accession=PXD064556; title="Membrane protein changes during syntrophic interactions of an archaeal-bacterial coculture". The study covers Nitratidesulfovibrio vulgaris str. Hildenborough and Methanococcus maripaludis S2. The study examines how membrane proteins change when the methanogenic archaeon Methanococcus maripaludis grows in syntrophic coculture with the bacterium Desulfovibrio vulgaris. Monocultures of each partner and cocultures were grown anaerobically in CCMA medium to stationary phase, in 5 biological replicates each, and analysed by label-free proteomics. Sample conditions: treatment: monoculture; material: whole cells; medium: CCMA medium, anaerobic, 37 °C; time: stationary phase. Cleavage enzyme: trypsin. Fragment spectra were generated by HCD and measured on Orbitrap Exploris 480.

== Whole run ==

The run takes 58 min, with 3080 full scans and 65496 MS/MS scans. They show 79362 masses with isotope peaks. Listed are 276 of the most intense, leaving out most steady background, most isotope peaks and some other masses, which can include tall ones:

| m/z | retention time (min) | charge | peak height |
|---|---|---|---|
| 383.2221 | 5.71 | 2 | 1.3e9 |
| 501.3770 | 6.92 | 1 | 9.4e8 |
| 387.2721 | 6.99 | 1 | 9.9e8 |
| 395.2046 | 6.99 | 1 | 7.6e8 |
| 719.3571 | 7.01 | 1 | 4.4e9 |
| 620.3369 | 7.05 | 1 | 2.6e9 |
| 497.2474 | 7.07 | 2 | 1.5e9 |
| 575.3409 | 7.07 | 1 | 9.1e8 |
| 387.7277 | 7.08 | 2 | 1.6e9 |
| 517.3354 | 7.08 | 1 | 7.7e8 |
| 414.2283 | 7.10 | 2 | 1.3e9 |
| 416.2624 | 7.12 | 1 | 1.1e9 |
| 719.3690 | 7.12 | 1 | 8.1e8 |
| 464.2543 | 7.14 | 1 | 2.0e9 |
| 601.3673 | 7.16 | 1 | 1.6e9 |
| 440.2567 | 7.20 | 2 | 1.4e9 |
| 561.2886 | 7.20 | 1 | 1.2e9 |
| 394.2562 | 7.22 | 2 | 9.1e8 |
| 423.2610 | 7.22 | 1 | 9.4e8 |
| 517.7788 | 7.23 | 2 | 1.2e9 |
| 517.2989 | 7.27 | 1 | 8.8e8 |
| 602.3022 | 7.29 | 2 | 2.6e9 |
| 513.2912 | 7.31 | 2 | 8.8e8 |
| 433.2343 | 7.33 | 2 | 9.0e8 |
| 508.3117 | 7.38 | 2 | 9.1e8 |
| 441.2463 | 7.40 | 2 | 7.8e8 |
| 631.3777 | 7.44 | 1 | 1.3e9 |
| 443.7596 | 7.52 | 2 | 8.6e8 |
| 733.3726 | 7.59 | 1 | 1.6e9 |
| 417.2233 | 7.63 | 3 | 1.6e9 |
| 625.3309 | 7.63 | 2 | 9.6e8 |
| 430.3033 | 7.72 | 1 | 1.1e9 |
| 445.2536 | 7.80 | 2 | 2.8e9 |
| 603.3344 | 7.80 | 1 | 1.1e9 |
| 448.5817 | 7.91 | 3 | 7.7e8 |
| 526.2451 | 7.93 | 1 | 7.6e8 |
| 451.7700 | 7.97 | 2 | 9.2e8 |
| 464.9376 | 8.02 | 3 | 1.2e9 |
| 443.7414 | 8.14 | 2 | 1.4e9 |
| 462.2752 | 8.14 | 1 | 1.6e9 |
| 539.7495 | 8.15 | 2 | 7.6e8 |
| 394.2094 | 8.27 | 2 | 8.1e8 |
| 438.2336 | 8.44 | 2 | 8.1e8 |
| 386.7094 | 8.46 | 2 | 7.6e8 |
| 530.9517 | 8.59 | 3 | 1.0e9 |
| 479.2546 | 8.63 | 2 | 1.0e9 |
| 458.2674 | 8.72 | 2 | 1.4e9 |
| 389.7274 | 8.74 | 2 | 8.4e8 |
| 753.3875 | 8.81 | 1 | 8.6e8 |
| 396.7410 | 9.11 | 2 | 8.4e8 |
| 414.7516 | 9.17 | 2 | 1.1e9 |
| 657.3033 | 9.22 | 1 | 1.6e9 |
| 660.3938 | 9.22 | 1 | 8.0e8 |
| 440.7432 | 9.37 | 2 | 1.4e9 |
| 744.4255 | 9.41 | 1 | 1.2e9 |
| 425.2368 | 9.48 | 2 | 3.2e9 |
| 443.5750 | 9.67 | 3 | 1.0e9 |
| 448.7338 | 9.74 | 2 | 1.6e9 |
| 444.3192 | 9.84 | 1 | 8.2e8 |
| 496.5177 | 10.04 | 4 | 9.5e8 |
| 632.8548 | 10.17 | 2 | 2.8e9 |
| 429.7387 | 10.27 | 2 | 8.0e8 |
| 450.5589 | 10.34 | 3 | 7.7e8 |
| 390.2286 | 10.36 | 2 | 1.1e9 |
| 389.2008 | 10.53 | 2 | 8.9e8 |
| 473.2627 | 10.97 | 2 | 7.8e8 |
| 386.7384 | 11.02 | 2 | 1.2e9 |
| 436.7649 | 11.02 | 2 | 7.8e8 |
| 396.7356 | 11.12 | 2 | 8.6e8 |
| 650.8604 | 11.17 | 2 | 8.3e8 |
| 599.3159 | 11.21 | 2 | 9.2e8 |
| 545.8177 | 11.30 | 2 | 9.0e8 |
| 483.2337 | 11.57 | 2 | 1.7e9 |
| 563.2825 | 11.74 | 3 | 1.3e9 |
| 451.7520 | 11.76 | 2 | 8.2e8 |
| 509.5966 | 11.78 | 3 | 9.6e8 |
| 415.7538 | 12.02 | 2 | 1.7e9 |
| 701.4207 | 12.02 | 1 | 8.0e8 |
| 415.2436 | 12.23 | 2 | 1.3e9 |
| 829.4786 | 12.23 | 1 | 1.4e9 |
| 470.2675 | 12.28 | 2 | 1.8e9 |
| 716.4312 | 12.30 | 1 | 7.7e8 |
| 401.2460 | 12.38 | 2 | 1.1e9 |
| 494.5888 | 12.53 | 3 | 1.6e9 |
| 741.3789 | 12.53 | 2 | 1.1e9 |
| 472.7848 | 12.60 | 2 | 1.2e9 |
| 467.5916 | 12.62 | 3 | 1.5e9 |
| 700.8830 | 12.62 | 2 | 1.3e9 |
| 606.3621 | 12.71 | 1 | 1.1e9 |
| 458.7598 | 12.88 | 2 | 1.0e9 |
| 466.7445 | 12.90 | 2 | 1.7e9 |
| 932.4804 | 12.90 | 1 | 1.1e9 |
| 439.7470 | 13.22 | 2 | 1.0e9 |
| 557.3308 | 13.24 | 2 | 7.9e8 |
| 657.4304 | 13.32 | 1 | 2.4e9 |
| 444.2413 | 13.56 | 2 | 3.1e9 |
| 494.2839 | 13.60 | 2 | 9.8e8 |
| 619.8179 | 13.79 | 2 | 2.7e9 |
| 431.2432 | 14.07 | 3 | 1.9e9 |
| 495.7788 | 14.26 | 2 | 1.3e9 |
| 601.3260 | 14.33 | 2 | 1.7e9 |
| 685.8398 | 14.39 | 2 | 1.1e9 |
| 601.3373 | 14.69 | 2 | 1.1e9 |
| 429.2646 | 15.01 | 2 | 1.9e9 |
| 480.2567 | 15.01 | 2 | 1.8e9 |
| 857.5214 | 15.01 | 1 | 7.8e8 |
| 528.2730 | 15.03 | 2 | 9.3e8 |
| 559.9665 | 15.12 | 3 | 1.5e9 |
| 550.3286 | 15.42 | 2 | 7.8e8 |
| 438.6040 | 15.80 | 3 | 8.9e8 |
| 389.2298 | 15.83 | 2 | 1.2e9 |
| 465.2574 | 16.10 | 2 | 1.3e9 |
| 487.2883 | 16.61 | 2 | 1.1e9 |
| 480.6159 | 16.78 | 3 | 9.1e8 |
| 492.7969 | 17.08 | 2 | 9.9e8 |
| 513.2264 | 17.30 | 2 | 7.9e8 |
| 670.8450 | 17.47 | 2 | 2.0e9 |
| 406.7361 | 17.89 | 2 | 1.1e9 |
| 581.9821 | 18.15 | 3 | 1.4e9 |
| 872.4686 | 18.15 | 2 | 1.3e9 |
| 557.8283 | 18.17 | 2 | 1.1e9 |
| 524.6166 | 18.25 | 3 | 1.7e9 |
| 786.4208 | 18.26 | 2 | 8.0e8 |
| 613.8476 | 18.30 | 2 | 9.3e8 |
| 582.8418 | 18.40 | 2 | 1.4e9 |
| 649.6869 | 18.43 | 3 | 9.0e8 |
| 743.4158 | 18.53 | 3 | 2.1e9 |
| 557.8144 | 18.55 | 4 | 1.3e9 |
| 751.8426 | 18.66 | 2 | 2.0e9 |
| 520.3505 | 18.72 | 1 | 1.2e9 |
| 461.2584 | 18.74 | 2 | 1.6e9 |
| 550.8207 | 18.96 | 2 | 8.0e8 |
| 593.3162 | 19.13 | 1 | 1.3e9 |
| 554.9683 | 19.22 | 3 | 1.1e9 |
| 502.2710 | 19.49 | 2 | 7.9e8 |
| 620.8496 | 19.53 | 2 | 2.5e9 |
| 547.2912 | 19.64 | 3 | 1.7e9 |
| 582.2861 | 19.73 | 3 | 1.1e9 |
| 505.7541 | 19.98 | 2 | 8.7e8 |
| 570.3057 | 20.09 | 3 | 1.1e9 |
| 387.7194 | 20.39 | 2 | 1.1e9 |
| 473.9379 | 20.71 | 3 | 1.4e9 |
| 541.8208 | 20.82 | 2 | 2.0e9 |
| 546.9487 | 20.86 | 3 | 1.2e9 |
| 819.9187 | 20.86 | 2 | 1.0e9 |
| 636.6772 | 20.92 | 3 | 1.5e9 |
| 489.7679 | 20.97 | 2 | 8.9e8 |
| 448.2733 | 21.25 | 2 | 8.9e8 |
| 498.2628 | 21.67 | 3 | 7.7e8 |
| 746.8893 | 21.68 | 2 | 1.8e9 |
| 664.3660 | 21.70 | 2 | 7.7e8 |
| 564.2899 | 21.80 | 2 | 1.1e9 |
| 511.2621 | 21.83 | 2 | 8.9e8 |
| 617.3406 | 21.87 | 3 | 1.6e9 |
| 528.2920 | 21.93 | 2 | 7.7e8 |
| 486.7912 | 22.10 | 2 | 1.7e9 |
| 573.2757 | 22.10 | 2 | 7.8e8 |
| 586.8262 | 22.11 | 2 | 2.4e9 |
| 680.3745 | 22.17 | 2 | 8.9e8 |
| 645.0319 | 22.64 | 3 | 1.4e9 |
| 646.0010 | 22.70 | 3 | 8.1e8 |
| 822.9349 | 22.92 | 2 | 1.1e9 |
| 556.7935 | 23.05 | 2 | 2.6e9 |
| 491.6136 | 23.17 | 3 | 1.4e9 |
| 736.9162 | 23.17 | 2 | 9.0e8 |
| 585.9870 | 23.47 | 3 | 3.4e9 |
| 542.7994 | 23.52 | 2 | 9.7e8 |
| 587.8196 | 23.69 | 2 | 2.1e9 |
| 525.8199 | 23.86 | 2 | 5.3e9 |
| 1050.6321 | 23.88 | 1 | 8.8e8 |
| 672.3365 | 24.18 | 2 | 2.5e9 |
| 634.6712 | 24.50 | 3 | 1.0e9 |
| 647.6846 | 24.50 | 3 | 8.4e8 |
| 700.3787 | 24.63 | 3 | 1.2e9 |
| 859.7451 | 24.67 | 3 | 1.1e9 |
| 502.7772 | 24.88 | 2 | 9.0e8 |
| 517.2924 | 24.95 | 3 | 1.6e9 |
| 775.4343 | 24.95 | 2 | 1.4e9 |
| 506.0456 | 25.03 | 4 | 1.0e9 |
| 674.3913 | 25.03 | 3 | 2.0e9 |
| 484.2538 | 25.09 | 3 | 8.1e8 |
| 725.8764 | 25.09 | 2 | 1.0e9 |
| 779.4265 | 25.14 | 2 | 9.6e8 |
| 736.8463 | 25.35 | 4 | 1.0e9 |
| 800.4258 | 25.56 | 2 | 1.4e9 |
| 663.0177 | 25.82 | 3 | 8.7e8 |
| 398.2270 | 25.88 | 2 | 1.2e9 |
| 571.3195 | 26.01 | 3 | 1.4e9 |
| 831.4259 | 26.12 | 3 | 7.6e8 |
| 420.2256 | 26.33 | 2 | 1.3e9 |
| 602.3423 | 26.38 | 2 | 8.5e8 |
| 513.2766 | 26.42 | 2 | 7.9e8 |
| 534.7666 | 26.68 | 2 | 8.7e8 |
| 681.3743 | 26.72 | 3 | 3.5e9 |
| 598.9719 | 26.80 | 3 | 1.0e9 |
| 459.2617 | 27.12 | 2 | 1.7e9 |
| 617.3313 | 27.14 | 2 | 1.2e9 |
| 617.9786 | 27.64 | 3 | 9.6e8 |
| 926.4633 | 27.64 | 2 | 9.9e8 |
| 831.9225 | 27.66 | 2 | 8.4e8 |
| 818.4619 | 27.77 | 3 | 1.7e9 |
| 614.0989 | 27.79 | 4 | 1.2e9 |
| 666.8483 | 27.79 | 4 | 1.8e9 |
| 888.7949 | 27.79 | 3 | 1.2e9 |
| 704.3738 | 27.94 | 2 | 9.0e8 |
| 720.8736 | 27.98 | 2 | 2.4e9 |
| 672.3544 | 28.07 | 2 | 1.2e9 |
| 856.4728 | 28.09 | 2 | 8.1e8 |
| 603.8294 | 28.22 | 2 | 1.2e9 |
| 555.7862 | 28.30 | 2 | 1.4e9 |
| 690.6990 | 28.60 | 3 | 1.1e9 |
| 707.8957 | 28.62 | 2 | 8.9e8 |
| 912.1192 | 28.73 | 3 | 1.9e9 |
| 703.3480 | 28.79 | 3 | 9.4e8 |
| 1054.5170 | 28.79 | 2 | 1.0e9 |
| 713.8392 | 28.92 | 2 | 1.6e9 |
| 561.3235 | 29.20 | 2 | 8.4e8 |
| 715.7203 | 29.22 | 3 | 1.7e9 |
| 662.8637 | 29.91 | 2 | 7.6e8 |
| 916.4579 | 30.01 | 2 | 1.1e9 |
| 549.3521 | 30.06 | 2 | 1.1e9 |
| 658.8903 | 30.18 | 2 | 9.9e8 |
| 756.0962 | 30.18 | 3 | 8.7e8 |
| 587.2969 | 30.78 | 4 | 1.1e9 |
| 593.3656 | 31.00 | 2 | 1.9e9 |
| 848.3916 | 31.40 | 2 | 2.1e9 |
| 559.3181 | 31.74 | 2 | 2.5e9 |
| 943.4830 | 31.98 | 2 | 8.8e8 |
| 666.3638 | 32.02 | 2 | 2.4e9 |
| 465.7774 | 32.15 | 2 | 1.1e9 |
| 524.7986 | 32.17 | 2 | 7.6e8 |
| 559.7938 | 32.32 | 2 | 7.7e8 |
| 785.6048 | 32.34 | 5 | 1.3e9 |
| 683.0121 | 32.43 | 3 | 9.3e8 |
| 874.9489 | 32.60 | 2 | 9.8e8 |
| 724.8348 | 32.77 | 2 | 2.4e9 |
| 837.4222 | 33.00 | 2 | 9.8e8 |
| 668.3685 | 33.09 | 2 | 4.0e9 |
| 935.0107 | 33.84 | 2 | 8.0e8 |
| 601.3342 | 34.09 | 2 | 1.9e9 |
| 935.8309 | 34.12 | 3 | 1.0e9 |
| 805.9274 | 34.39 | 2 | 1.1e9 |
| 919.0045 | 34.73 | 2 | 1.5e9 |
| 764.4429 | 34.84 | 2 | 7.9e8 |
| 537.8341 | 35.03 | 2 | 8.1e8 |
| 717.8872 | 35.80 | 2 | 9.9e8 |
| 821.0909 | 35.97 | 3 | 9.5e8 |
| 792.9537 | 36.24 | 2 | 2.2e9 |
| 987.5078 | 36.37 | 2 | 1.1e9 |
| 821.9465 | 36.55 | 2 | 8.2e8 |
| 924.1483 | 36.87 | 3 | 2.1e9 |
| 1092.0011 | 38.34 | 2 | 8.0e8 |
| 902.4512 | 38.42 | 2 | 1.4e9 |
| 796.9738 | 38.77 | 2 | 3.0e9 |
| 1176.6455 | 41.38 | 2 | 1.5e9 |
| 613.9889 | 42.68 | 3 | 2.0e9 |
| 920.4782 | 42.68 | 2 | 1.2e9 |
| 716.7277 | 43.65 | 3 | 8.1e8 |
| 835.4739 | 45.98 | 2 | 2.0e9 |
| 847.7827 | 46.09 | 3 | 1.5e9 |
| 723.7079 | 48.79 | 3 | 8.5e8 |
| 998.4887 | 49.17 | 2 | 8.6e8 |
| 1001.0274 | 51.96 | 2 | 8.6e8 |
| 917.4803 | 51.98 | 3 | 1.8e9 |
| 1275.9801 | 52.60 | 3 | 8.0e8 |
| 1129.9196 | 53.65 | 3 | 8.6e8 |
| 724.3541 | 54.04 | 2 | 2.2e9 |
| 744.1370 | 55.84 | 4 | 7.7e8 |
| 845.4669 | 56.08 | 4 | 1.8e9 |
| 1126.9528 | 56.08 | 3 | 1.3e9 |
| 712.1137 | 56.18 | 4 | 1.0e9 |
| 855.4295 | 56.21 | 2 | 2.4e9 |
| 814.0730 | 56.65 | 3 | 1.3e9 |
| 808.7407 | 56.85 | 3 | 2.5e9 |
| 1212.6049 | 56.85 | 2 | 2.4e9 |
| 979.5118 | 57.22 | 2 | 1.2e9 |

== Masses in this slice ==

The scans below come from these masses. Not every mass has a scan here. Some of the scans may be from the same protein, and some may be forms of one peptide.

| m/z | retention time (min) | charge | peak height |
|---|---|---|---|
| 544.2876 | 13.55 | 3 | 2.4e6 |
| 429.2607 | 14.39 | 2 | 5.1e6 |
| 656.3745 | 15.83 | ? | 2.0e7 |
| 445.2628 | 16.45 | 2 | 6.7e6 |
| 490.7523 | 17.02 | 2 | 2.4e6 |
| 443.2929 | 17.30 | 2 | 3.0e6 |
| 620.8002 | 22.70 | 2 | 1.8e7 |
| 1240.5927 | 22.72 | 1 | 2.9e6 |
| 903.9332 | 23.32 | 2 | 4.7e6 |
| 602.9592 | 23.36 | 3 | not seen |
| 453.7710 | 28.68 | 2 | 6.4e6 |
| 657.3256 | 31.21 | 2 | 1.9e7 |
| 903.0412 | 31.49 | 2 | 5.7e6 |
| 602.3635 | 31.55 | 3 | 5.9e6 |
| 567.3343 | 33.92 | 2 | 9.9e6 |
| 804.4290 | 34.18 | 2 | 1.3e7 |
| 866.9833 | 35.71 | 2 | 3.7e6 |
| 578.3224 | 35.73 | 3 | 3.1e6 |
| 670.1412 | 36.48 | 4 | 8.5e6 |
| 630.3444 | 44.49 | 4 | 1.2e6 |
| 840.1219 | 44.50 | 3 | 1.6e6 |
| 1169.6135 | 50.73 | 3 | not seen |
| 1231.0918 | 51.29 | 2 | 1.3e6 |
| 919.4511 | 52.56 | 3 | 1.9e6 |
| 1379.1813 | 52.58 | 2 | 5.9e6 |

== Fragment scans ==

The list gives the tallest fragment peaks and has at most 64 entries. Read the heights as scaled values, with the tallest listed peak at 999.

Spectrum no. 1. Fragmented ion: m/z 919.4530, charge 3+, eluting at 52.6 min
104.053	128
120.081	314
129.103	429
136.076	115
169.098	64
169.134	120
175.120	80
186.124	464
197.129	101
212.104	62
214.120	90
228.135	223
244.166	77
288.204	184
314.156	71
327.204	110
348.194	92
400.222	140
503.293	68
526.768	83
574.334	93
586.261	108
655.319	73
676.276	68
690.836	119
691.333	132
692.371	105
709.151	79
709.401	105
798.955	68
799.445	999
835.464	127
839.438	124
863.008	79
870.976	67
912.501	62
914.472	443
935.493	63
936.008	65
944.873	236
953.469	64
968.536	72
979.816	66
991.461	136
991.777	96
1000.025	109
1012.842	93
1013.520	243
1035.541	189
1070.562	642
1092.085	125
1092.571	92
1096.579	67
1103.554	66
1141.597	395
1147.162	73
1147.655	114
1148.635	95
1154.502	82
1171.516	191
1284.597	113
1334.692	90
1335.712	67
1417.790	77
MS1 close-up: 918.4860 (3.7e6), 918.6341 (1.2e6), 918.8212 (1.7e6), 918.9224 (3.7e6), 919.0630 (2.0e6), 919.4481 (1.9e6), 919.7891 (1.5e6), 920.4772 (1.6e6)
Explained peaks:
ion	m/z
imm. M	104.053
imm. Y	136.076
y1	175.120
int(NV-CO)	186.124
int(NV)	214.120
b2	228.135
b3	327.204
y7^2	400.222
y4	503.293
y5	574.334
y7	799.445
y8	914.472
y10	1070.562
y11	1141.597
b10	1171.516
b11	1284.597
Possible peptides:
1) INVYNMSYDALMSLAGVDPQATVQR [0.99]

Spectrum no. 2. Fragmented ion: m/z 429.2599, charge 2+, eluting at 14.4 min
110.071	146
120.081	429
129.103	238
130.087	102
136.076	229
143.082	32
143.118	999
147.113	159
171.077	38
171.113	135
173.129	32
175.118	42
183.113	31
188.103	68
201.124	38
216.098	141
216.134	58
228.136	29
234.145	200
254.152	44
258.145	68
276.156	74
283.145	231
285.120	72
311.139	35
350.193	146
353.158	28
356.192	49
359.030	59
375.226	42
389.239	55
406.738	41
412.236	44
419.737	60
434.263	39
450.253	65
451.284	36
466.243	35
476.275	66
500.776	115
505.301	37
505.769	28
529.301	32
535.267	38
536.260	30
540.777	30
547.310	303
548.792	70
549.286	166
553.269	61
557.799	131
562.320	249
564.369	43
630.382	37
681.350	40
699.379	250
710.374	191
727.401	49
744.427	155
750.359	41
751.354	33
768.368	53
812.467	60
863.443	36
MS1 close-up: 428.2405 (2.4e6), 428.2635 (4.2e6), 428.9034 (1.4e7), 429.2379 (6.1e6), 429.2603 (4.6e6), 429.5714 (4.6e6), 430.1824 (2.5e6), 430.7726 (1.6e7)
Explained peaks:
ion	m/z
y1-H2O	129.103
y1-NH3	130.087
y1	147.113
b2	228.136
y2-H2O	258.145
y2	276.156
b3	356.192
y3	389.239
y5	630.382
y6-NH3	727.401
y6	744.427
Possible peptides:
1) INQILEK [0.45]
2) INQLLEK [0.45]
I/L variants: identical fragment masses.
Another precursor seems to contribute: GLNTSLHGASISK/3 at m/z 428.90, with b2 171.113, y2 234.145, y4 434.263, y5 505.301, y6 562.320, y7 699.379, y8 812.467

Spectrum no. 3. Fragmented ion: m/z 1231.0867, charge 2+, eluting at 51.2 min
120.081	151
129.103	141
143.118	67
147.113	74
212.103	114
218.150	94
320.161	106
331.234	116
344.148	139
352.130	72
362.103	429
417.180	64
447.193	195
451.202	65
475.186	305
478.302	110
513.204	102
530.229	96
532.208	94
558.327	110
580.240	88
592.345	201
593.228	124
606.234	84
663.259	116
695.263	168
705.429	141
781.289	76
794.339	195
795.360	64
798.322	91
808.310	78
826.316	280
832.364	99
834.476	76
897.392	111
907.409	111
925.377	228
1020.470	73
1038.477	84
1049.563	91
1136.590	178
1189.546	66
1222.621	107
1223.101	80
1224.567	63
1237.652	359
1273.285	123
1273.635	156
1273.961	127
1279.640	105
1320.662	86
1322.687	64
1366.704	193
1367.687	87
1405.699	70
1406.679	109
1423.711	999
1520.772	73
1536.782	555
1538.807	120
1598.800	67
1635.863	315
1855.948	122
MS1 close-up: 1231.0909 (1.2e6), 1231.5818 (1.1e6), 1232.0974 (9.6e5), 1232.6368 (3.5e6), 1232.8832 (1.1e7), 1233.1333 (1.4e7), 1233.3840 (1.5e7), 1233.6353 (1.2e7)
Explained peaks:
ion	m/z
imm. F	120.081
y1-H2O	129.103
y1	147.113
y2	218.150
int(GYV)	320.161
y3	331.234
int(DDL)	344.148
int(MGY)	352.130
b3	362.103
int(DLMG)	417.180
a4	447.193
int(MGYV)	451.202
b4	475.186
y4	478.302
y5	592.345
b5	606.234
b6	663.259
y6	705.429
a7	798.322
b7-H2O	808.310
b7	826.316
y7	834.476
a8	897.392
b8	925.377
b9-H2O	1020.470
b9	1038.477
y9	1049.563
y10	1136.590
y11	1237.652
y12	1366.704
y13-H2O	1405.699
y13-NH3	1406.679
y13	1423.711
y14	1536.782
y15	1635.863
y17	1855.948
Possible peptides:
1) MDDLMGYVIGETSNTELNFLAK [0.99]

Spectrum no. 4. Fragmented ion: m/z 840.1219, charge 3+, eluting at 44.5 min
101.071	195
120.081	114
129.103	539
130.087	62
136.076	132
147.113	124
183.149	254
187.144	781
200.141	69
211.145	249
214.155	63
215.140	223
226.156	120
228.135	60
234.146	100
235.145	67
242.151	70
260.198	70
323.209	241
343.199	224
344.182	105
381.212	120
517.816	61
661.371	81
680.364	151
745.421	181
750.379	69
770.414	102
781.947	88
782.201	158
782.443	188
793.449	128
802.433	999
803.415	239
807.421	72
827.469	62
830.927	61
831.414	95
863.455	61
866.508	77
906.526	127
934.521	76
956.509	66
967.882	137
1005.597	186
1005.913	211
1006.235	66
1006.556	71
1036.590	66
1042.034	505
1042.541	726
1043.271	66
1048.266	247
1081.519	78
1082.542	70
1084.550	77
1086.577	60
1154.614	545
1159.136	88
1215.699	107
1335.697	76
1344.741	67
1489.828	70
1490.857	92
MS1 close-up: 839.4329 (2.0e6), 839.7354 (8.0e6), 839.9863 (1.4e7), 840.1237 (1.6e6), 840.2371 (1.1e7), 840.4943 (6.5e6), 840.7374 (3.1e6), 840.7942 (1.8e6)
Explained peaks:
ion	m/z
imm. F	120.081
y1-H2O	129.103
y1-NH3	130.087
imm. Y	136.076
y1	147.113
a2	183.149
b2	211.145
y2	234.146
int(PPK)	323.209
y3	381.212
y9^2	517.816
y12^2	661.371
y6	680.364
y7	793.449
b8-H2O	802.433
b16^2	863.455
y8	906.526
y19^2	1042.034
y19^2 13C	1042.541
y21^2	1154.614
Possible peptides:
1) IPPKPGTEVYDASEKILGEIFSK [0.90]

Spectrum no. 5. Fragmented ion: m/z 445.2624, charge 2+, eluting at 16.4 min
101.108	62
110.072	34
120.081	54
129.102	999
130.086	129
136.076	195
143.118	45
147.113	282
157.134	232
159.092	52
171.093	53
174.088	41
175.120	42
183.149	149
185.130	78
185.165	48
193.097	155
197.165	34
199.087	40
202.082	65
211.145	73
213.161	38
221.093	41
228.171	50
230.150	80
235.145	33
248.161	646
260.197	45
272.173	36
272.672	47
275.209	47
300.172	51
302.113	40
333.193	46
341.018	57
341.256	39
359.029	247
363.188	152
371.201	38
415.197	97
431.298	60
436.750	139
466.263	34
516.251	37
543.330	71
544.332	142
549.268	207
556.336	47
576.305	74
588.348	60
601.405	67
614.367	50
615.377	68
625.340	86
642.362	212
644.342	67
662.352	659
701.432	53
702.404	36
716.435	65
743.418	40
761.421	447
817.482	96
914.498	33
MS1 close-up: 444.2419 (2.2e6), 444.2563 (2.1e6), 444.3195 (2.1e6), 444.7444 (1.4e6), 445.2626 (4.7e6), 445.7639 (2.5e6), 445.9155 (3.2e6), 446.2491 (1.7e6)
Explained peaks:
ion	m/z
a1	101.108
y1-H2O	129.102
y1-NH3	130.086
y1	147.113
imm. W	159.092
int(VL-CO)	185.165
b2-NH3	211.145
int(VL)	213.161
b2	228.171
y2-H2O	230.150
y2	248.161
int(LW)	300.172
int(WD)	302.113
b3	341.256
y3	363.188
int(LWD)	415.197
precursor-NH3^2	436.750
y4	549.268
a5	614.367
b5-NH3	625.340
b5	642.362
y5-H2O	644.342
y5	662.352
y6	761.421
Possible peptides:
1) KVLWDTK [0.99]
Another precursor seems to contribute: AIGYNTDGIGVKK/3 at m/z 445.92, with b2 185.130, y2 275.209, y4 431.298, y6 601.405, y7 716.435, y8 817.482

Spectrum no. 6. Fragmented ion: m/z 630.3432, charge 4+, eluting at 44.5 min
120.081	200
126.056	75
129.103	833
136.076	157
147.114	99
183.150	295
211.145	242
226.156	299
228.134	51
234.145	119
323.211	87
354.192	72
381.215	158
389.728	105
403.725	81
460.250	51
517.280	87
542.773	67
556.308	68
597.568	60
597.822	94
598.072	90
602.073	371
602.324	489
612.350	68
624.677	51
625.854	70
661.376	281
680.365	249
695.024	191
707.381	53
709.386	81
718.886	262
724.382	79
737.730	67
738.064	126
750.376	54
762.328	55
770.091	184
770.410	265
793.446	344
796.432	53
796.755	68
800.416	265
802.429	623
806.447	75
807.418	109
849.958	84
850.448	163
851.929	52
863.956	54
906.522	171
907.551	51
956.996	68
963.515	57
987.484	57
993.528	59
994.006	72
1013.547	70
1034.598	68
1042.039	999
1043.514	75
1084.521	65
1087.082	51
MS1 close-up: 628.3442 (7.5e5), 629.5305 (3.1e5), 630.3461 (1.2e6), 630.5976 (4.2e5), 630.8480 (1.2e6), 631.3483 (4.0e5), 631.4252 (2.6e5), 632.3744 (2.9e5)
Same neutral mass as scan 4, in a different charge state and at about the same time. The peaks in common include that scan's y1, y2, y3, y6, y7, y8, y12^2 and y19^2.
Explained peaks:
ion	m/z
imm. F	120.081
y1-H2O	129.103
imm. Y	136.076
y1	147.114
a2	183.150
b2	211.145
int(PK)	226.156
y2	234.145
int(PPK)	323.211
y3	381.215
y22^4	602.073
y22^4 13C	602.324
y11^2	625.854
y12^2	661.376
y6	680.365
y19^3	695.024
y13^2	718.886
y20^3	737.730
y20^3 13C	738.064
y7	793.446
y14^2	800.416
y22^3	802.429
y15^2	849.958
y8	906.522
y19^2	1042.039
Possible peptides:
1) IPPKPGTEVYDASEKILGEIFSK [0.99]

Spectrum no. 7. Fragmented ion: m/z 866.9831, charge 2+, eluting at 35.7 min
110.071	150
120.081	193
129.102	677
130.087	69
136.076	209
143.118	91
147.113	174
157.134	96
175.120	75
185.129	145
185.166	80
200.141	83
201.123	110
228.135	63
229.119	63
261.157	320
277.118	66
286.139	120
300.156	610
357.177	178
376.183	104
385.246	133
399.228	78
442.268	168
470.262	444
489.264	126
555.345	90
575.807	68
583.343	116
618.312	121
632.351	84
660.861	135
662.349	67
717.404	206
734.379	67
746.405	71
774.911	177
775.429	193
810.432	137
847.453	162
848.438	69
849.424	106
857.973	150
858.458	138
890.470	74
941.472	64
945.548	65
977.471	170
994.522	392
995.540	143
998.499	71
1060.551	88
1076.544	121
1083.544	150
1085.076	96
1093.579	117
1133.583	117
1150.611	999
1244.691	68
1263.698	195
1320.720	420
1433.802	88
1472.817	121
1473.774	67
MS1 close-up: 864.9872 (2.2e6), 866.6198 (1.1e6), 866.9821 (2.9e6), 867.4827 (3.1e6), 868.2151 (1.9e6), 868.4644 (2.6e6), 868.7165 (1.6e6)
Explained peaks:
ion	m/z
imm. F	120.081
y1-H2O	129.102
y1-NH3	130.087
y1	147.113
a2	157.134
b2	185.129
int(DL-CO)	201.123
int(GIG)	228.135
int(DL)	229.119
y2	261.157
int(DLG)	286.139
b3	300.156
int(ADLG)	357.177
y3	376.183
a5	442.268
b5	470.262
y4	489.264
y10^2	575.807
b6	583.343
y5	618.312
y11^2	632.351
y12^2	660.861
y13^2	717.404
y6	746.405
y14^2	774.911
y15^2	810.432
y7	847.453
precursor-H2O^2	857.973
precursor-NH3^2	858.458
y8	994.522
y10-NH3	1133.583
y10	1150.611
b12	1244.691
y11	1263.698
y12	1320.720
y13	1433.802
Possible peptides:
1) LADLGIGVFTKELDNK [0.99]

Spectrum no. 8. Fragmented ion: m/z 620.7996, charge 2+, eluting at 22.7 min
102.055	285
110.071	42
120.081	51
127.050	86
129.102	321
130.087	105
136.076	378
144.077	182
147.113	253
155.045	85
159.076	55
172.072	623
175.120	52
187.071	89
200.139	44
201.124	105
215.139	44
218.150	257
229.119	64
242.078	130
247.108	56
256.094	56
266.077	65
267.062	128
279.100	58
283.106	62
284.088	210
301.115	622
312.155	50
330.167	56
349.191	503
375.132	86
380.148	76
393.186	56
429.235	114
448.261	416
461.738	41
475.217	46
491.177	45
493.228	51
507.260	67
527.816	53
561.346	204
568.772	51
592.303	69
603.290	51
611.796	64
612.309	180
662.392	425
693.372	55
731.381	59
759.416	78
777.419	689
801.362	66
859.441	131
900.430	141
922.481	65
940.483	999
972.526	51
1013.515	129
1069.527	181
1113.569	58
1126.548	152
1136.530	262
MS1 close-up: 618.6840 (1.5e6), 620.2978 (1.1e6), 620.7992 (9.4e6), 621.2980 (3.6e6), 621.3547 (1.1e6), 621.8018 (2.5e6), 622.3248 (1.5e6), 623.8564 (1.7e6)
Explained peaks:
ion	m/z
imm. E	102.055
y1-H2O	129.102
y1-NH3	130.087
imm. Y	136.076
a2	144.077
y1	147.113
b2-NH3	155.045
int(GE-CO)	159.076
b2	172.072
int(GE)	187.071
y2-H2O	200.139
y2-NH3	201.124
int(TI)	215.139
y2	218.150
int(YD)	279.100
b3-H2O	283.106
b3-NH3	284.088
b3	301.115
int(DTI-H2O)	312.155
int(DTI)	330.167
y3	349.191
int(YDT)	380.148
int(DTIV)	429.235
y4	448.261
y8-H2O^2	461.738
int(YDTI)	493.228
y5	561.346
precursor-H2O^2	611.796
y6	662.392
y7-H2O	759.416
y7	777.419
y8-H2O	922.481
y8	940.483
y9	1069.527
y10	1126.548
Possible peptides:
1) NGEYDTIVMAK [0.99]

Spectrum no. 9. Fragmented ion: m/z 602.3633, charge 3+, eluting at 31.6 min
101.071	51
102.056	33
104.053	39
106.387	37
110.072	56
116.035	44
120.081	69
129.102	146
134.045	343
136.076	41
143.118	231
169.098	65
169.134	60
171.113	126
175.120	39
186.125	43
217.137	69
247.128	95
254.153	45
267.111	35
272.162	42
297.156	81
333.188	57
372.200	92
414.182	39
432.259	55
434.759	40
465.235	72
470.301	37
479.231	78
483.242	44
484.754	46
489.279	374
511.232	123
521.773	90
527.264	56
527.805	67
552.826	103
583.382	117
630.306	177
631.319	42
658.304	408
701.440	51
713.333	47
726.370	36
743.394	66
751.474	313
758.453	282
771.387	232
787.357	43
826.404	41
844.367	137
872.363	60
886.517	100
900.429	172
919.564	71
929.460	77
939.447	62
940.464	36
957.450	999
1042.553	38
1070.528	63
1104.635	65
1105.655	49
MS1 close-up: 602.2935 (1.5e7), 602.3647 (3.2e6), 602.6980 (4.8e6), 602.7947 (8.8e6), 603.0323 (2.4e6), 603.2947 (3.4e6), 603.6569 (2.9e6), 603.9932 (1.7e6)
Explained peaks:
ion	m/z
imm. Q	101.071
y1	175.120
int(PAQ)	297.156
y3	333.188
y4	432.259
y9-H2O^2	434.759
b4	470.301
y5	489.279
y11^2	527.805
b11^2	552.826
b5	583.382
y7	701.440
b7	751.474
y8	758.453
y9	886.517
b9	919.564
b11	1104.635
Possible peptides:
1) KLDILPAPAQGVIGVASR [0.99]
Another precursor seems to contribute: LMEHFIEGID/2 at m/z 602.29, with y1 134.045, y2 247.128, b4 511.232, b5 658.304, b6 771.387, b7 900.429, b8 957.450

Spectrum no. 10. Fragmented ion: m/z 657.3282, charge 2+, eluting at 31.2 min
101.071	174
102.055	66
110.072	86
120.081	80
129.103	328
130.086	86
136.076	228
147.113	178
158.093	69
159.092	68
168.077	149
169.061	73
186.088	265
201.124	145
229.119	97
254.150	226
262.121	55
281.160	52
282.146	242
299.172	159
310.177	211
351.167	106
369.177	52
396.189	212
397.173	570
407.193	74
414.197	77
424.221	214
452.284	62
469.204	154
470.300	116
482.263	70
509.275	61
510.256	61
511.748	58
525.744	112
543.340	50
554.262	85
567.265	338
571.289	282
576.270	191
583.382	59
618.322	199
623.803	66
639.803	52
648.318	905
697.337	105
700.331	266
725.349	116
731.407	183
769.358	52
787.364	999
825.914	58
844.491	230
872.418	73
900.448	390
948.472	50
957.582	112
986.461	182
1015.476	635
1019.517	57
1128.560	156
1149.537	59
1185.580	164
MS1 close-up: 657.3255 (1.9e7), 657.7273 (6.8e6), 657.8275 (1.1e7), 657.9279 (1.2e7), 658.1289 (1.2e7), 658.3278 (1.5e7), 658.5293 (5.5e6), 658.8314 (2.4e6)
Explained peaks:
ion	m/z
a1	101.071
imm. E	102.055
imm. F	120.081
y1-H2O	129.103
y1-NH3	130.086
imm. Y	136.076
y1	147.113
a2	158.093
b2-H2O	168.077
b2-NH3	169.061
b2	186.088
int(LS)	201.124
int(ID)	229.119
int(FN)	262.121
b3-H2O	281.160
b3-NH3	282.146
b3	299.172
y2	310.177
b4-H2O	396.189
b4-NH3	397.173
y3-NH3	407.193
b4	414.197
y3	424.221
b5-H2O	509.275
b5-NH3	510.256
y4-NH3	554.262
y4	571.289
precursor-H2O^2	648.318
y5	700.331
b7-H2O	725.349
y6-H2O	769.358
y6	787.364
b8-H2O	872.418
y7	900.448
b9-H2O	986.461
y8	1015.476
y9	1128.560
y10	1185.580
Possible peptides:
1) QGIDLSEFNYK [0.99]

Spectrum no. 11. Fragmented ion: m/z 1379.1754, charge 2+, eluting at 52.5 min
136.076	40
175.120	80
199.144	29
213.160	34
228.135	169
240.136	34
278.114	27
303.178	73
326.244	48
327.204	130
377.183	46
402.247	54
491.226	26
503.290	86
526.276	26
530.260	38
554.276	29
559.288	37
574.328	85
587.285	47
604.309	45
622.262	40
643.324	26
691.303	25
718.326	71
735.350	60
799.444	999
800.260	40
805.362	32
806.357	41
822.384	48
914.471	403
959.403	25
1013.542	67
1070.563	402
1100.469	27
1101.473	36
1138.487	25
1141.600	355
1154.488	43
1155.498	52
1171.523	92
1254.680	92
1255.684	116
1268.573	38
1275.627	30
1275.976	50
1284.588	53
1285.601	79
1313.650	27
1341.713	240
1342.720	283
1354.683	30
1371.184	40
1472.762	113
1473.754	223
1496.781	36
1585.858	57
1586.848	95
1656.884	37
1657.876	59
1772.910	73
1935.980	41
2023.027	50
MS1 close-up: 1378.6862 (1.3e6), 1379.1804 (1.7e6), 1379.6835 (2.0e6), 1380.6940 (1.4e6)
Explained peaks:
ion	m/z
imm. Y	136.076
y1	175.120
b2	228.135
int(YN)	278.114
y2	303.178
b3	327.204
int(NVY)	377.183
y3	402.247
int(NVYN)	491.226
y4	503.290
y5	574.328
b5-NH3	587.285
b5	604.309
b6-NH3	718.326
b6	735.350
y7	799.444
b7-NH3	805.362
b7-NH3 13C	806.357
b7	822.384
y8	914.471
y9	1013.542
y10	1070.563
b9	1100.469
b9 13C	1101.473
y11	1141.600
b10-NH3	1154.488
b10-NH3 13C	1155.498
b10	1171.523
y12	1254.680
y12 13C	1255.684
b11	1284.588
b11 13C	1285.601
y13	1341.713
y13 13C	1342.720
y14	1472.762
y14 13C	1473.754
y15	1585.858
y15 13C	1586.848
y16	1656.884
y16 13C	1657.876
Possible peptides:
1) INVYNMSYDALMSLAGVDPQATVQR isolated at M+1 [0.99]

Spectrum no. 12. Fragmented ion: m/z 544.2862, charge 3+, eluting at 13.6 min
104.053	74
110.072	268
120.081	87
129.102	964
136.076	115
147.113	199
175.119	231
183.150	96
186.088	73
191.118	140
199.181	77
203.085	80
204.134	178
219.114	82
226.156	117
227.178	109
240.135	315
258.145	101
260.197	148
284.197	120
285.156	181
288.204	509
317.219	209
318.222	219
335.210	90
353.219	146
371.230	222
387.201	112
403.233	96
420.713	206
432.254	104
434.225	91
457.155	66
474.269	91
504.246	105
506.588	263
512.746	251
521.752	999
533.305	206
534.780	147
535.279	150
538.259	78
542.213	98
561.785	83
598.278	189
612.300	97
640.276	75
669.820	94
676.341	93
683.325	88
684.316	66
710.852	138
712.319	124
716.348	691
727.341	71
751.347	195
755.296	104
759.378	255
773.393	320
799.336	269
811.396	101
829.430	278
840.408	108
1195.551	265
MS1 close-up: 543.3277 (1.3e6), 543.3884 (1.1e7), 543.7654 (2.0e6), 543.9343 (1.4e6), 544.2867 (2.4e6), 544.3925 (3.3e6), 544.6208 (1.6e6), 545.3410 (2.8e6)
Relative to scan 6, this peptide measures about 887.51 Da lighter. Shared peaks include that scan's y1. Shifted by that mass, divided by the ion's charge: that scan's y19^2 to 598.278 (y11^2 here), y22^3 to 506.588 (y14^3 here).
Explained peaks:
ion	m/z
y1-H2O	129.102
imm. Y	136.076
y1	147.113
a2	183.150
y2-H2O	258.145
y4	434.225
y14^3	506.588
y11^2	598.278
y13^2	710.852
y6	712.319
y14^2	759.378
y11	1195.551
Possible peptides:
1) IPPKPGTEVYDASEK [0.90]

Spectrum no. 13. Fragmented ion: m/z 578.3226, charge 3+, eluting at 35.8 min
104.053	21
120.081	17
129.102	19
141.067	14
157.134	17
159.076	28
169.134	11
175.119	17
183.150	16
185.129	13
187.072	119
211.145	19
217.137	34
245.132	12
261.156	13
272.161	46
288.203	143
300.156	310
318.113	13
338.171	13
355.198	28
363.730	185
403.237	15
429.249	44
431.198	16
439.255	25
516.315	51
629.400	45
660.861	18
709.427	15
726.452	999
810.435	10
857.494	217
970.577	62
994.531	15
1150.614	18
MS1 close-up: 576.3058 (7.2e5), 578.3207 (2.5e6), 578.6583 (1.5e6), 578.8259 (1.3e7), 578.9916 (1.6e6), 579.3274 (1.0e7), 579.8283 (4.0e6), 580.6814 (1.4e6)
The same neutral mass as scan 7, in a different charge state and at about the same time. The peaks in common include scan 7's b2, b3, y2, y8, y10, y12^2 and y15^2.
Explained peaks:
ion	m/z
imm. F	120.081
y1-H2O	129.102
a2	157.134
b2	185.129
y2	261.156
a3	272.161
b3	300.156
y12^2	660.861
y15^2	810.435
y8	994.531
y10	1150.614
Possible peptides:
1) LADLGIGVFTKELDNK [0.99]
Another precursor seems to contribute: GEIMPIIDLR/2 at m/z 578.83, with y1 175.119, b2 187.072, y2 288.203, b4 431.198, y4 516.315, y5 629.400, y6 726.452, y7 857.494, y8 970.577

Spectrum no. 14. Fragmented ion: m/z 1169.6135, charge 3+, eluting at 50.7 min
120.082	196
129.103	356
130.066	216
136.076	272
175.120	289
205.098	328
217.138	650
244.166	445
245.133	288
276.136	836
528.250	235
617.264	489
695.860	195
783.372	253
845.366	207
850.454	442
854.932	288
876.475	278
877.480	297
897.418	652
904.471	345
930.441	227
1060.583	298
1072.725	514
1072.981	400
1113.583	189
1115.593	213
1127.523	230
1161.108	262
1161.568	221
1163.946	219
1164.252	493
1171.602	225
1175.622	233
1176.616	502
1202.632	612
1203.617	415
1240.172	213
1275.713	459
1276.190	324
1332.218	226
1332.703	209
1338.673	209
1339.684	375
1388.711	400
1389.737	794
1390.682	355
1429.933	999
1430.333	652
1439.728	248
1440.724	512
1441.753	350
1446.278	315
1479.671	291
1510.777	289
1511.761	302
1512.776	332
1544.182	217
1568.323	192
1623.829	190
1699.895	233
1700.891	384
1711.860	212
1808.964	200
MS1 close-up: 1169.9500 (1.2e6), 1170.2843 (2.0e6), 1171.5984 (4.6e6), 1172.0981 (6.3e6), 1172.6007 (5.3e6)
Explained peaks:
ion	m/z
y1-H2O	129.103
a2	217.138
y2	244.166
b2	245.133
b5	617.264
b7	845.366
y15^2	850.454
b15^2	854.932
b16^2	904.471
y10	1115.593
precursor-NH3^3	1163.946
y11	1202.632
y12	1388.711
b29-NH3^2	1623.829
y15	1699.895
y15 13C	1700.891
Possible peptides:
1) MLENEIDIAVHSLKDVPTLWSDELQITATPK [0.90]

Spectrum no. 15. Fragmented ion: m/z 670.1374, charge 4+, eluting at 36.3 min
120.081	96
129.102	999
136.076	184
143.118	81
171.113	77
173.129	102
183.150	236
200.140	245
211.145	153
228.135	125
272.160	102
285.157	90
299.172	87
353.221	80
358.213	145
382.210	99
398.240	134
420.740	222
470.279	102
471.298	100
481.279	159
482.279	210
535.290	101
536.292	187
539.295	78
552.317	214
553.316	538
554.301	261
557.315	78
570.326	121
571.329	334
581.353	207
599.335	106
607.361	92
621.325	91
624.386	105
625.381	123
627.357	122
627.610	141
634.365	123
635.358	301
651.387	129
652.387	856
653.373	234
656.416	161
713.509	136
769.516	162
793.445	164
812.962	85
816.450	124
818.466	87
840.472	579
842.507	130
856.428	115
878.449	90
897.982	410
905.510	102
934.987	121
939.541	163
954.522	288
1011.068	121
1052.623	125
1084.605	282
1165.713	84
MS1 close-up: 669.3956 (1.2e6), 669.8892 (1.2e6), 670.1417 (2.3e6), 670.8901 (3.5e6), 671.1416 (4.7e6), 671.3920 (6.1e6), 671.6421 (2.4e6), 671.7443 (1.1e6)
Explained peaks:
ion	m/z
imm. F	120.081
y1-H2O	129.102
imm. Y	136.076
a2	143.118
b2	171.113
int(PIF)	358.213
y7^2	420.740
y8^2	470.279
int(PIFI)	471.298
b6	656.416
y20^3	793.445
b14^2	812.962
y14^2	816.450
y7	840.472
y15^2	897.982
y8	939.541
y16^2	954.522
y17^2	1011.068
y9	1052.623
y18^2	1084.605
y10	1165.713
Possible peptides:
1) VAKPIFIIYEEAHLIVPQNRPTK isolated at M+1 [0.99]

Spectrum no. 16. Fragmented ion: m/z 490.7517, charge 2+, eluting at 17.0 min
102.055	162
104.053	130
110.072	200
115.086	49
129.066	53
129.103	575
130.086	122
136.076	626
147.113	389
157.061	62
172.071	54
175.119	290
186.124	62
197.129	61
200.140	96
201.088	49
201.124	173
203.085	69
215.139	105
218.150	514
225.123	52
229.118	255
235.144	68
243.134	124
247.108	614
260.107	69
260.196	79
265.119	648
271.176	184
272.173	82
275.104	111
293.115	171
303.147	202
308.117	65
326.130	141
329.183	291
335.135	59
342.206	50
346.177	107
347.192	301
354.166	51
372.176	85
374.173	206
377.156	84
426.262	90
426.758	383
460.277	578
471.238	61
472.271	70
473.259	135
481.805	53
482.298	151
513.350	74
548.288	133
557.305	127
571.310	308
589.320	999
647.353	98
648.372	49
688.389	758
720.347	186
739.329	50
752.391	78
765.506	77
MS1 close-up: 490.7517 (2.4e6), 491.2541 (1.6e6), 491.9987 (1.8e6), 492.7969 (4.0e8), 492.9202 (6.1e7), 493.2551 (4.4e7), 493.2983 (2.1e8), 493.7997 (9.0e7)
Explained peaks:
ion	m/z
a1	102.055
y1-H2O	129.103
y1-NH3	130.086
imm. Y	136.076
y1	147.113
y2-H2O	200.140
int(EA)	201.088
y2-NH3	201.124
int(EI-CO)	215.139
y2	218.150
int(EI-H2O)	225.123
int(VE)	229.118
int(EI)	243.134
a2	265.119
b2-H2O	275.104
b2	293.115
y3-H2O	329.183
int(VEI)	342.206
y3	347.192
int(EIE-H2O)	354.166
int(EIE)	372.176
b3-H2O	374.173
y4	460.277
y5-H2O	571.310
y5	589.320
y6	688.389
Possible peptides:
1) EYVEIEAK [0.99]

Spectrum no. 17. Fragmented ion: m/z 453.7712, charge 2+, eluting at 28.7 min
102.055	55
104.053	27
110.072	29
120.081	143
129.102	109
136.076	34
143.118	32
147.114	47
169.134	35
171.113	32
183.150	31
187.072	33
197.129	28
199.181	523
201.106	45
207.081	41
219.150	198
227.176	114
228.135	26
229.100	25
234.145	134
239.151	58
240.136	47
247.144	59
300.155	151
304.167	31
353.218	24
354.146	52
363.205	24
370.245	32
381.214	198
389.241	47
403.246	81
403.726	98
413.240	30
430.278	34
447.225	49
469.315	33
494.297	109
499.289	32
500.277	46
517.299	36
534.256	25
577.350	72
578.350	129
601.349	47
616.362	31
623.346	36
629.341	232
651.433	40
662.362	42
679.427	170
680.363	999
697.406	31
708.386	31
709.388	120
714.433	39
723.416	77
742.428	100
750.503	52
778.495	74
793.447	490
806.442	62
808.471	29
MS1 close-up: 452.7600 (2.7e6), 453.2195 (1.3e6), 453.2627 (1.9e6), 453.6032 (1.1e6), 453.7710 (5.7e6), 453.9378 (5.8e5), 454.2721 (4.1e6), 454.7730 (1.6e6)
Compared with scan 6, this peptide measures about 1611.82 Da lighter. The peaks in common include scan 6's y1, y2, y3, y6 and y7.
Explained peaks:
ion	m/z
imm. E	102.055
imm. F	120.081
y1-H2O	129.102
int(LG-CO)	143.118
y1	147.114
int(LG)	171.113
int(GE)	187.072
a2	199.181
b2	227.176
y2	234.145
int(LGE)	300.155
y3-H2O	363.205
y3	381.214
b4	413.240
int(GEIF)	447.225
y4	494.297
y5	623.346
y6	680.363
y7	793.447
Possible peptides:
1) ILGEIFSK [0.99]

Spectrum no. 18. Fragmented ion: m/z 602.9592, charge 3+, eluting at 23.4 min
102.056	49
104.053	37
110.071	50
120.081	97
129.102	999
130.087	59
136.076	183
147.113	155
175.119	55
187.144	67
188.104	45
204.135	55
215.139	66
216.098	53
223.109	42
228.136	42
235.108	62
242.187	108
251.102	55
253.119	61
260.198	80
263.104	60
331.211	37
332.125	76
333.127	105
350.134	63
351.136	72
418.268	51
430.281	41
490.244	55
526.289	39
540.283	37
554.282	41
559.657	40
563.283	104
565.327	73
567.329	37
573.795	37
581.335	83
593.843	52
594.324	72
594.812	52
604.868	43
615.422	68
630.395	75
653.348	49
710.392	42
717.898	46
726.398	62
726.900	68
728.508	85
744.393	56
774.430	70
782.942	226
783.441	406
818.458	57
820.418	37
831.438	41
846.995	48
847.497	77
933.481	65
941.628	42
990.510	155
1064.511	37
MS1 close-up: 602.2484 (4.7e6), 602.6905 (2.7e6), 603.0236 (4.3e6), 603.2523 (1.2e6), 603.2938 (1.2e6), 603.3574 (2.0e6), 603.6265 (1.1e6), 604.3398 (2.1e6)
Explained peaks:
ion	m/z
imm. E	102.056
imm. F	120.081
y1-H2O	129.102
y1-NH3	130.087
imm. Y	136.076
y1	147.113
y2	204.135
b2	242.187
y4	418.268
y5	581.335
y6	744.393
y7	831.438
Possible peptides:
1) LKDFENNDSYYTIGK [0.99]

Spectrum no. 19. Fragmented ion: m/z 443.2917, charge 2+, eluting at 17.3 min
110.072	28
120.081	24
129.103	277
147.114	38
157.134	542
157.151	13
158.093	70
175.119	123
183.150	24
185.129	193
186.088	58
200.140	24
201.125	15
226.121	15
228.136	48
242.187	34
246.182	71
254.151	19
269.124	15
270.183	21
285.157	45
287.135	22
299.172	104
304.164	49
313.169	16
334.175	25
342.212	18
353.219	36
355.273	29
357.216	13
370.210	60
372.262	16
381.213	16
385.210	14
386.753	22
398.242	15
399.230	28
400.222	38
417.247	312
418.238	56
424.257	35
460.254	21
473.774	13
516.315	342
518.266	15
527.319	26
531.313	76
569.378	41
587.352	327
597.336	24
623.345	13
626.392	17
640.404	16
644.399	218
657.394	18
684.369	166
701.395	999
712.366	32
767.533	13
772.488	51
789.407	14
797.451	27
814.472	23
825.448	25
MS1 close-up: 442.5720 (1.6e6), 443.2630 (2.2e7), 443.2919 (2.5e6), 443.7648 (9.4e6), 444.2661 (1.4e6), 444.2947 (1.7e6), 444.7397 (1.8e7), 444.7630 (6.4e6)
Explained peaks:
ion	m/z
y1-H2O	129.103
y1	147.114
b2	242.187
y2	246.182
b3	355.273
y7^2	386.753
y4-H2O	400.222
y5	531.313
y6-H2O	626.392
b6	640.404
y6	644.399
y7	772.488
Possible peptides:
1) IKILGDVK [0.75]
Another precursor seems to contribute: ALNAVIER/2 at m/z 443.26, with y1 175.119, b2 185.129, b3 299.172, y2 304.164, b4 370.210, y3 417.247, y4 516.315, y5 587.352, y6 701.395

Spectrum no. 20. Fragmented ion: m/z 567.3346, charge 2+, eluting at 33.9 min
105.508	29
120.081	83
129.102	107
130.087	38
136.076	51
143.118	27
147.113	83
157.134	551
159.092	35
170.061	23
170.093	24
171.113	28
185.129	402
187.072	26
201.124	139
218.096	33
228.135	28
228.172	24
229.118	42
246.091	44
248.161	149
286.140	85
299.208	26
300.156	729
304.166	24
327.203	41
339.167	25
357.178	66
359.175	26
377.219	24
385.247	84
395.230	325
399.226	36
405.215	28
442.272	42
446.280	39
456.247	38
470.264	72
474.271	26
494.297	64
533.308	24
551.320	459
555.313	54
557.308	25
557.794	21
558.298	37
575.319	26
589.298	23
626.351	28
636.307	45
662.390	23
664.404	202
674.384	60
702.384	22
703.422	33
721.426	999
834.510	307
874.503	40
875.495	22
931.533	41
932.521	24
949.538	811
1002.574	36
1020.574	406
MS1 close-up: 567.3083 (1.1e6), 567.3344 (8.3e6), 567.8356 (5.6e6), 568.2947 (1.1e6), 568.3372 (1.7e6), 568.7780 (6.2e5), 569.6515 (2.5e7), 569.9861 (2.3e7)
Against scan 13, the neutral mass is about 599.29 Da lighter. Recurring here: scan 13's b2 and b3. Moved by the same mass: scan 13's y8 to 395.230 (y3 here), y10 to 551.320 (y5 here).
Explained peaks:
ion	m/z
imm. F	120.081
y1-H2O	129.102
y1-NH3	130.087
int(LG-CO)	143.118
y1	147.113
a2	157.134
int(LG)	171.113
b2	185.129
int(AD)	187.072
int(DL-CO)	201.124
int(GIG)	228.135
int(DL)	229.118
y2	248.161
int(DLG)	286.140
b3	300.156
int(GVF)	304.166
int(GIGV)	327.203
int(ADLG)	357.178
y3-H2O	377.219
y3	395.230
int(DLGI)	399.226
int(GVFT)	405.215
b5	470.264
y4	494.297
y5-H2O	533.308
y5	551.320
y6	664.404
y7-H2O	703.422
y7	721.426
y8	834.510
y9-H2O	931.533
y9	949.538
y10	1020.574
Possible peptides:
1) LADLGIGVFTK [0.99]

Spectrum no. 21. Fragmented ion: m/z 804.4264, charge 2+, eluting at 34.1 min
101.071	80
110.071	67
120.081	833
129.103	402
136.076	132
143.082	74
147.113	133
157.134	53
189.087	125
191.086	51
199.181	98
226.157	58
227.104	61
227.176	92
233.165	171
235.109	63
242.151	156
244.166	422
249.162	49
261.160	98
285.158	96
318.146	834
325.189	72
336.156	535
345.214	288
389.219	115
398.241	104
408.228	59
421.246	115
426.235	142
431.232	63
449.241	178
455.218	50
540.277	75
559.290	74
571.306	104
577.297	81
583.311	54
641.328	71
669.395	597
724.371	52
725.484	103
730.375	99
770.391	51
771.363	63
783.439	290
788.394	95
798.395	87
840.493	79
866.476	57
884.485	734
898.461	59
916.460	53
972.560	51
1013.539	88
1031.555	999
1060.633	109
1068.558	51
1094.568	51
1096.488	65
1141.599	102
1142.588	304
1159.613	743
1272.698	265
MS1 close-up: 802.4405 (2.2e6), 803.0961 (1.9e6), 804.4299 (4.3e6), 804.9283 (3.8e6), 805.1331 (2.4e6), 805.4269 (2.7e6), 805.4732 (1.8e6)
Explained peaks:
ion	m/z
imm. Q	101.071
imm. F	120.081
y1-H2O	129.103
y1	147.113
b2	189.087
y2-H2O	226.157
int(FL-CO)	233.165
int(SF)	235.109
int(LQ)	242.151
y2	244.166
int(FL)	261.160
b3-H2O	318.146
int(PNL)	325.189
b3	336.156
y3	345.214
int(FLQ)	389.219
a4	421.246
int(PNLT)	426.235
b4-H2O	431.232
b4	449.241
b5-H2O	559.290
y10-H2O^2	571.306
b5	577.297
y6	669.395
b6	724.371
y7	783.439
y8-H2O	866.476
y8	884.485
y9-H2O	1013.539
y9	1031.555
y10-H2O	1141.599
y10-NH3	1142.588
y10	1159.613
y11	1272.698
Possible peptides:
1) TSFLQFTNPNLTPK [0.99]

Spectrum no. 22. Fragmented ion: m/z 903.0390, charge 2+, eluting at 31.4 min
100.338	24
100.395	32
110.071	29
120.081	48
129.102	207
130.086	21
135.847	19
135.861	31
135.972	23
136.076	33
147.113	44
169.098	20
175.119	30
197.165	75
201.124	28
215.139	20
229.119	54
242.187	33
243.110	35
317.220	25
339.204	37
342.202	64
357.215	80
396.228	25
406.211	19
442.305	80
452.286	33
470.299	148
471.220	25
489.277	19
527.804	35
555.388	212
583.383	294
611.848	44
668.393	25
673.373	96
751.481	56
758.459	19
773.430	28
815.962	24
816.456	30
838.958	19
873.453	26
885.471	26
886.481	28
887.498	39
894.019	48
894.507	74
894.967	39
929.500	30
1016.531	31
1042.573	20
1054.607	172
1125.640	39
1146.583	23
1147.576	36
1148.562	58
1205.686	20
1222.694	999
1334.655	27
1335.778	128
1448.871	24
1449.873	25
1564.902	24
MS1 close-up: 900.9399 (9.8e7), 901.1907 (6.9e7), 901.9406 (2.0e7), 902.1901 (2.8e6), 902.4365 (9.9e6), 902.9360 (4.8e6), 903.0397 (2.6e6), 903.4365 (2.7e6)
Same neutral mass as scan 9, at another charge and at about the same time. Recurring here: scan 9's b4, b5, b7, y1, y5, y8 and y11^2.
Explained peaks:
ion	m/z
int(PA)	169.098
y1	175.119
int(LD-CO)	201.124
int(LD)	229.119
b2	242.187
b3-H2O	339.204
int(LDI)	342.202
b3	357.215
a4	442.305
b4-H2O	452.286
b4	470.299
y5	489.277
y11^2	527.804
a5	555.388
b5	583.383
y13^2	611.848
y14^2	668.393
b7	751.481
y8	758.459
y11	1054.607
y12	1125.640
y13	1222.694
y14	1335.778
y15	1448.871
y15 13C	1449.873
Possible peptides:
1) KLDILPAPAQGVIGVASR [0.99]

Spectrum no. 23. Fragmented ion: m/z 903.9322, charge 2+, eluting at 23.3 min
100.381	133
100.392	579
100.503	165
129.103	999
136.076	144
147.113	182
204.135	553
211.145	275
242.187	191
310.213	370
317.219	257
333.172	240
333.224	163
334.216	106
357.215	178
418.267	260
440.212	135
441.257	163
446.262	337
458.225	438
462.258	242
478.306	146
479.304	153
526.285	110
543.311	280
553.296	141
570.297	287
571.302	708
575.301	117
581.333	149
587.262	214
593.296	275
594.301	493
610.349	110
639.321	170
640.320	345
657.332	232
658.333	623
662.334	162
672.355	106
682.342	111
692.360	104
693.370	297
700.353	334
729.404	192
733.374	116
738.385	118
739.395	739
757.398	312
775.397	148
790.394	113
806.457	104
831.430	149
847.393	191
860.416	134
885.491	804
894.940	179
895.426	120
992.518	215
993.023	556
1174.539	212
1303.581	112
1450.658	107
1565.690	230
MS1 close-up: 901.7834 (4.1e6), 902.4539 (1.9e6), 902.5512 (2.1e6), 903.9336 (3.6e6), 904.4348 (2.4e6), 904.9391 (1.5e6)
The same neutral mass as scan 18, in a different charge state and at about the same time. The peaks in common include that scan's b2, y1, y2, y4, y5 and y7.
Explained peaks:
ion	m/z
y1-H2O	129.103
imm. Y	136.076
y1	147.113
y2	204.135
b2	242.187
y3	317.219
b3	357.215
y4	418.267
y5	581.333
y7	831.430
y14^2	847.393
precursor-H2O^2	894.940
precursor-NH3^2	895.426
y10	1174.539
y11	1303.581
y12	1450.658
y13	1565.690
Possible peptides:
1) LKDFENNDSYYTIGK [0.99]

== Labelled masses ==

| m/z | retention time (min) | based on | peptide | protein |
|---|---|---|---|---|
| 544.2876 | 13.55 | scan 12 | IPPKPGTEVYDASEK | Uncharacterized protein (Q6LXT3) |
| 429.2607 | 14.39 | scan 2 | INQILEK (I or L uncertain) | hemC |
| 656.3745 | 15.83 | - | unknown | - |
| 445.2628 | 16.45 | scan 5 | KVLWDTK | Uncharacterized protein (Q6LXT3) |
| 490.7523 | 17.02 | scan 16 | EYVEIEAK | Uncharacterized protein (Q6LXT3) |
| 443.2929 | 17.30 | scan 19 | IKILGDVK (uncertain) | Uncharacterized protein (Q6LXT3), if the peptide is right |
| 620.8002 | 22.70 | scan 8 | NGEYDTIVMAK | hemC |
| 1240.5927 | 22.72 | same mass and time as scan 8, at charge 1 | NGEYDTIVMAK | hemC |
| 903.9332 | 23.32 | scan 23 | LKDFENNDSYYTIGK | Uncharacterized protein (Q6LXT3) |
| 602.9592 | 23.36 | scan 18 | LKDFENNDSYYTIGK | Uncharacterized protein (Q6LXT3) |
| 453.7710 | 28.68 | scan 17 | ILGEIFSK | Uncharacterized protein (Q6LXT3) |
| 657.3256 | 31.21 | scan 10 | QGIDLSEFNYK | hemC |
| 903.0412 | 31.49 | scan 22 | KLDILPAPAQGVIGVASR | hemC |
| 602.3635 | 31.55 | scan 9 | KLDILPAPAQGVIGVASR | hemC |
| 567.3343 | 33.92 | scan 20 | LADLGIGVFTK | hemC |
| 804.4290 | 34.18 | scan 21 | TSFLQFTNPNLTPK | hemC |
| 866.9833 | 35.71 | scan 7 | LADLGIGVFTKELDNK | hemC |
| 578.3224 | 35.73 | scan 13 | LADLGIGVFTKELDNK | hemC |
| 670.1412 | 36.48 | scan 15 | VAKPIFIIYEEAHLIVPQNRPTK isolated at M+1 | Uncharacterized protein (Q6LXT3) |
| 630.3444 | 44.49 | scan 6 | IPPKPGTEVYDASEKILGEIFSK | Uncharacterized protein (Q6LXT3) |
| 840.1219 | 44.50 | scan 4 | IPPKPGTEVYDASEKILGEIFSK | Uncharacterized protein (Q6LXT3) |
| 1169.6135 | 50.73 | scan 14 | MLENEIDIAVHSLKDVPTLWSDELQITATPK | hemC |
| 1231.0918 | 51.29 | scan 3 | MDDLMGYVIGETSNTELNFLAK | Uncharacterized protein (Q6LXT3) |
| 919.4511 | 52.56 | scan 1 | INVYNMSYDALMSLAGVDPQATVQR | Uncharacterized protein (Q6LXT3) |
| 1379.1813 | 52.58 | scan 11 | INVYNMSYDALMSLAGVDPQATVQR isolated at M+1 | Uncharacterized protein (Q6LXT3) |

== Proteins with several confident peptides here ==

- Scans 1, 3, 4, 5, 6, 11, 12, 15, 16, 17, 18 and 23: 9 peptides of Uncharacterized protein (MMP1264, Q6LXT3). These scans cover residues 1-22, 66-80, 95-117, 180-187, 200-224 and 336-365 of its 497 residues. Scan 19 may belong here too.
- Scans 2, 7, 8, 9, 10, 13, 14, 20, 21 and 22: 8 peptides of Hydroxymethylbilane synthase (hemC, Q6LYW3). These scans cover residues 48-94, 127-140, 155-165, 171-199 and 205-211 of its 304 residues.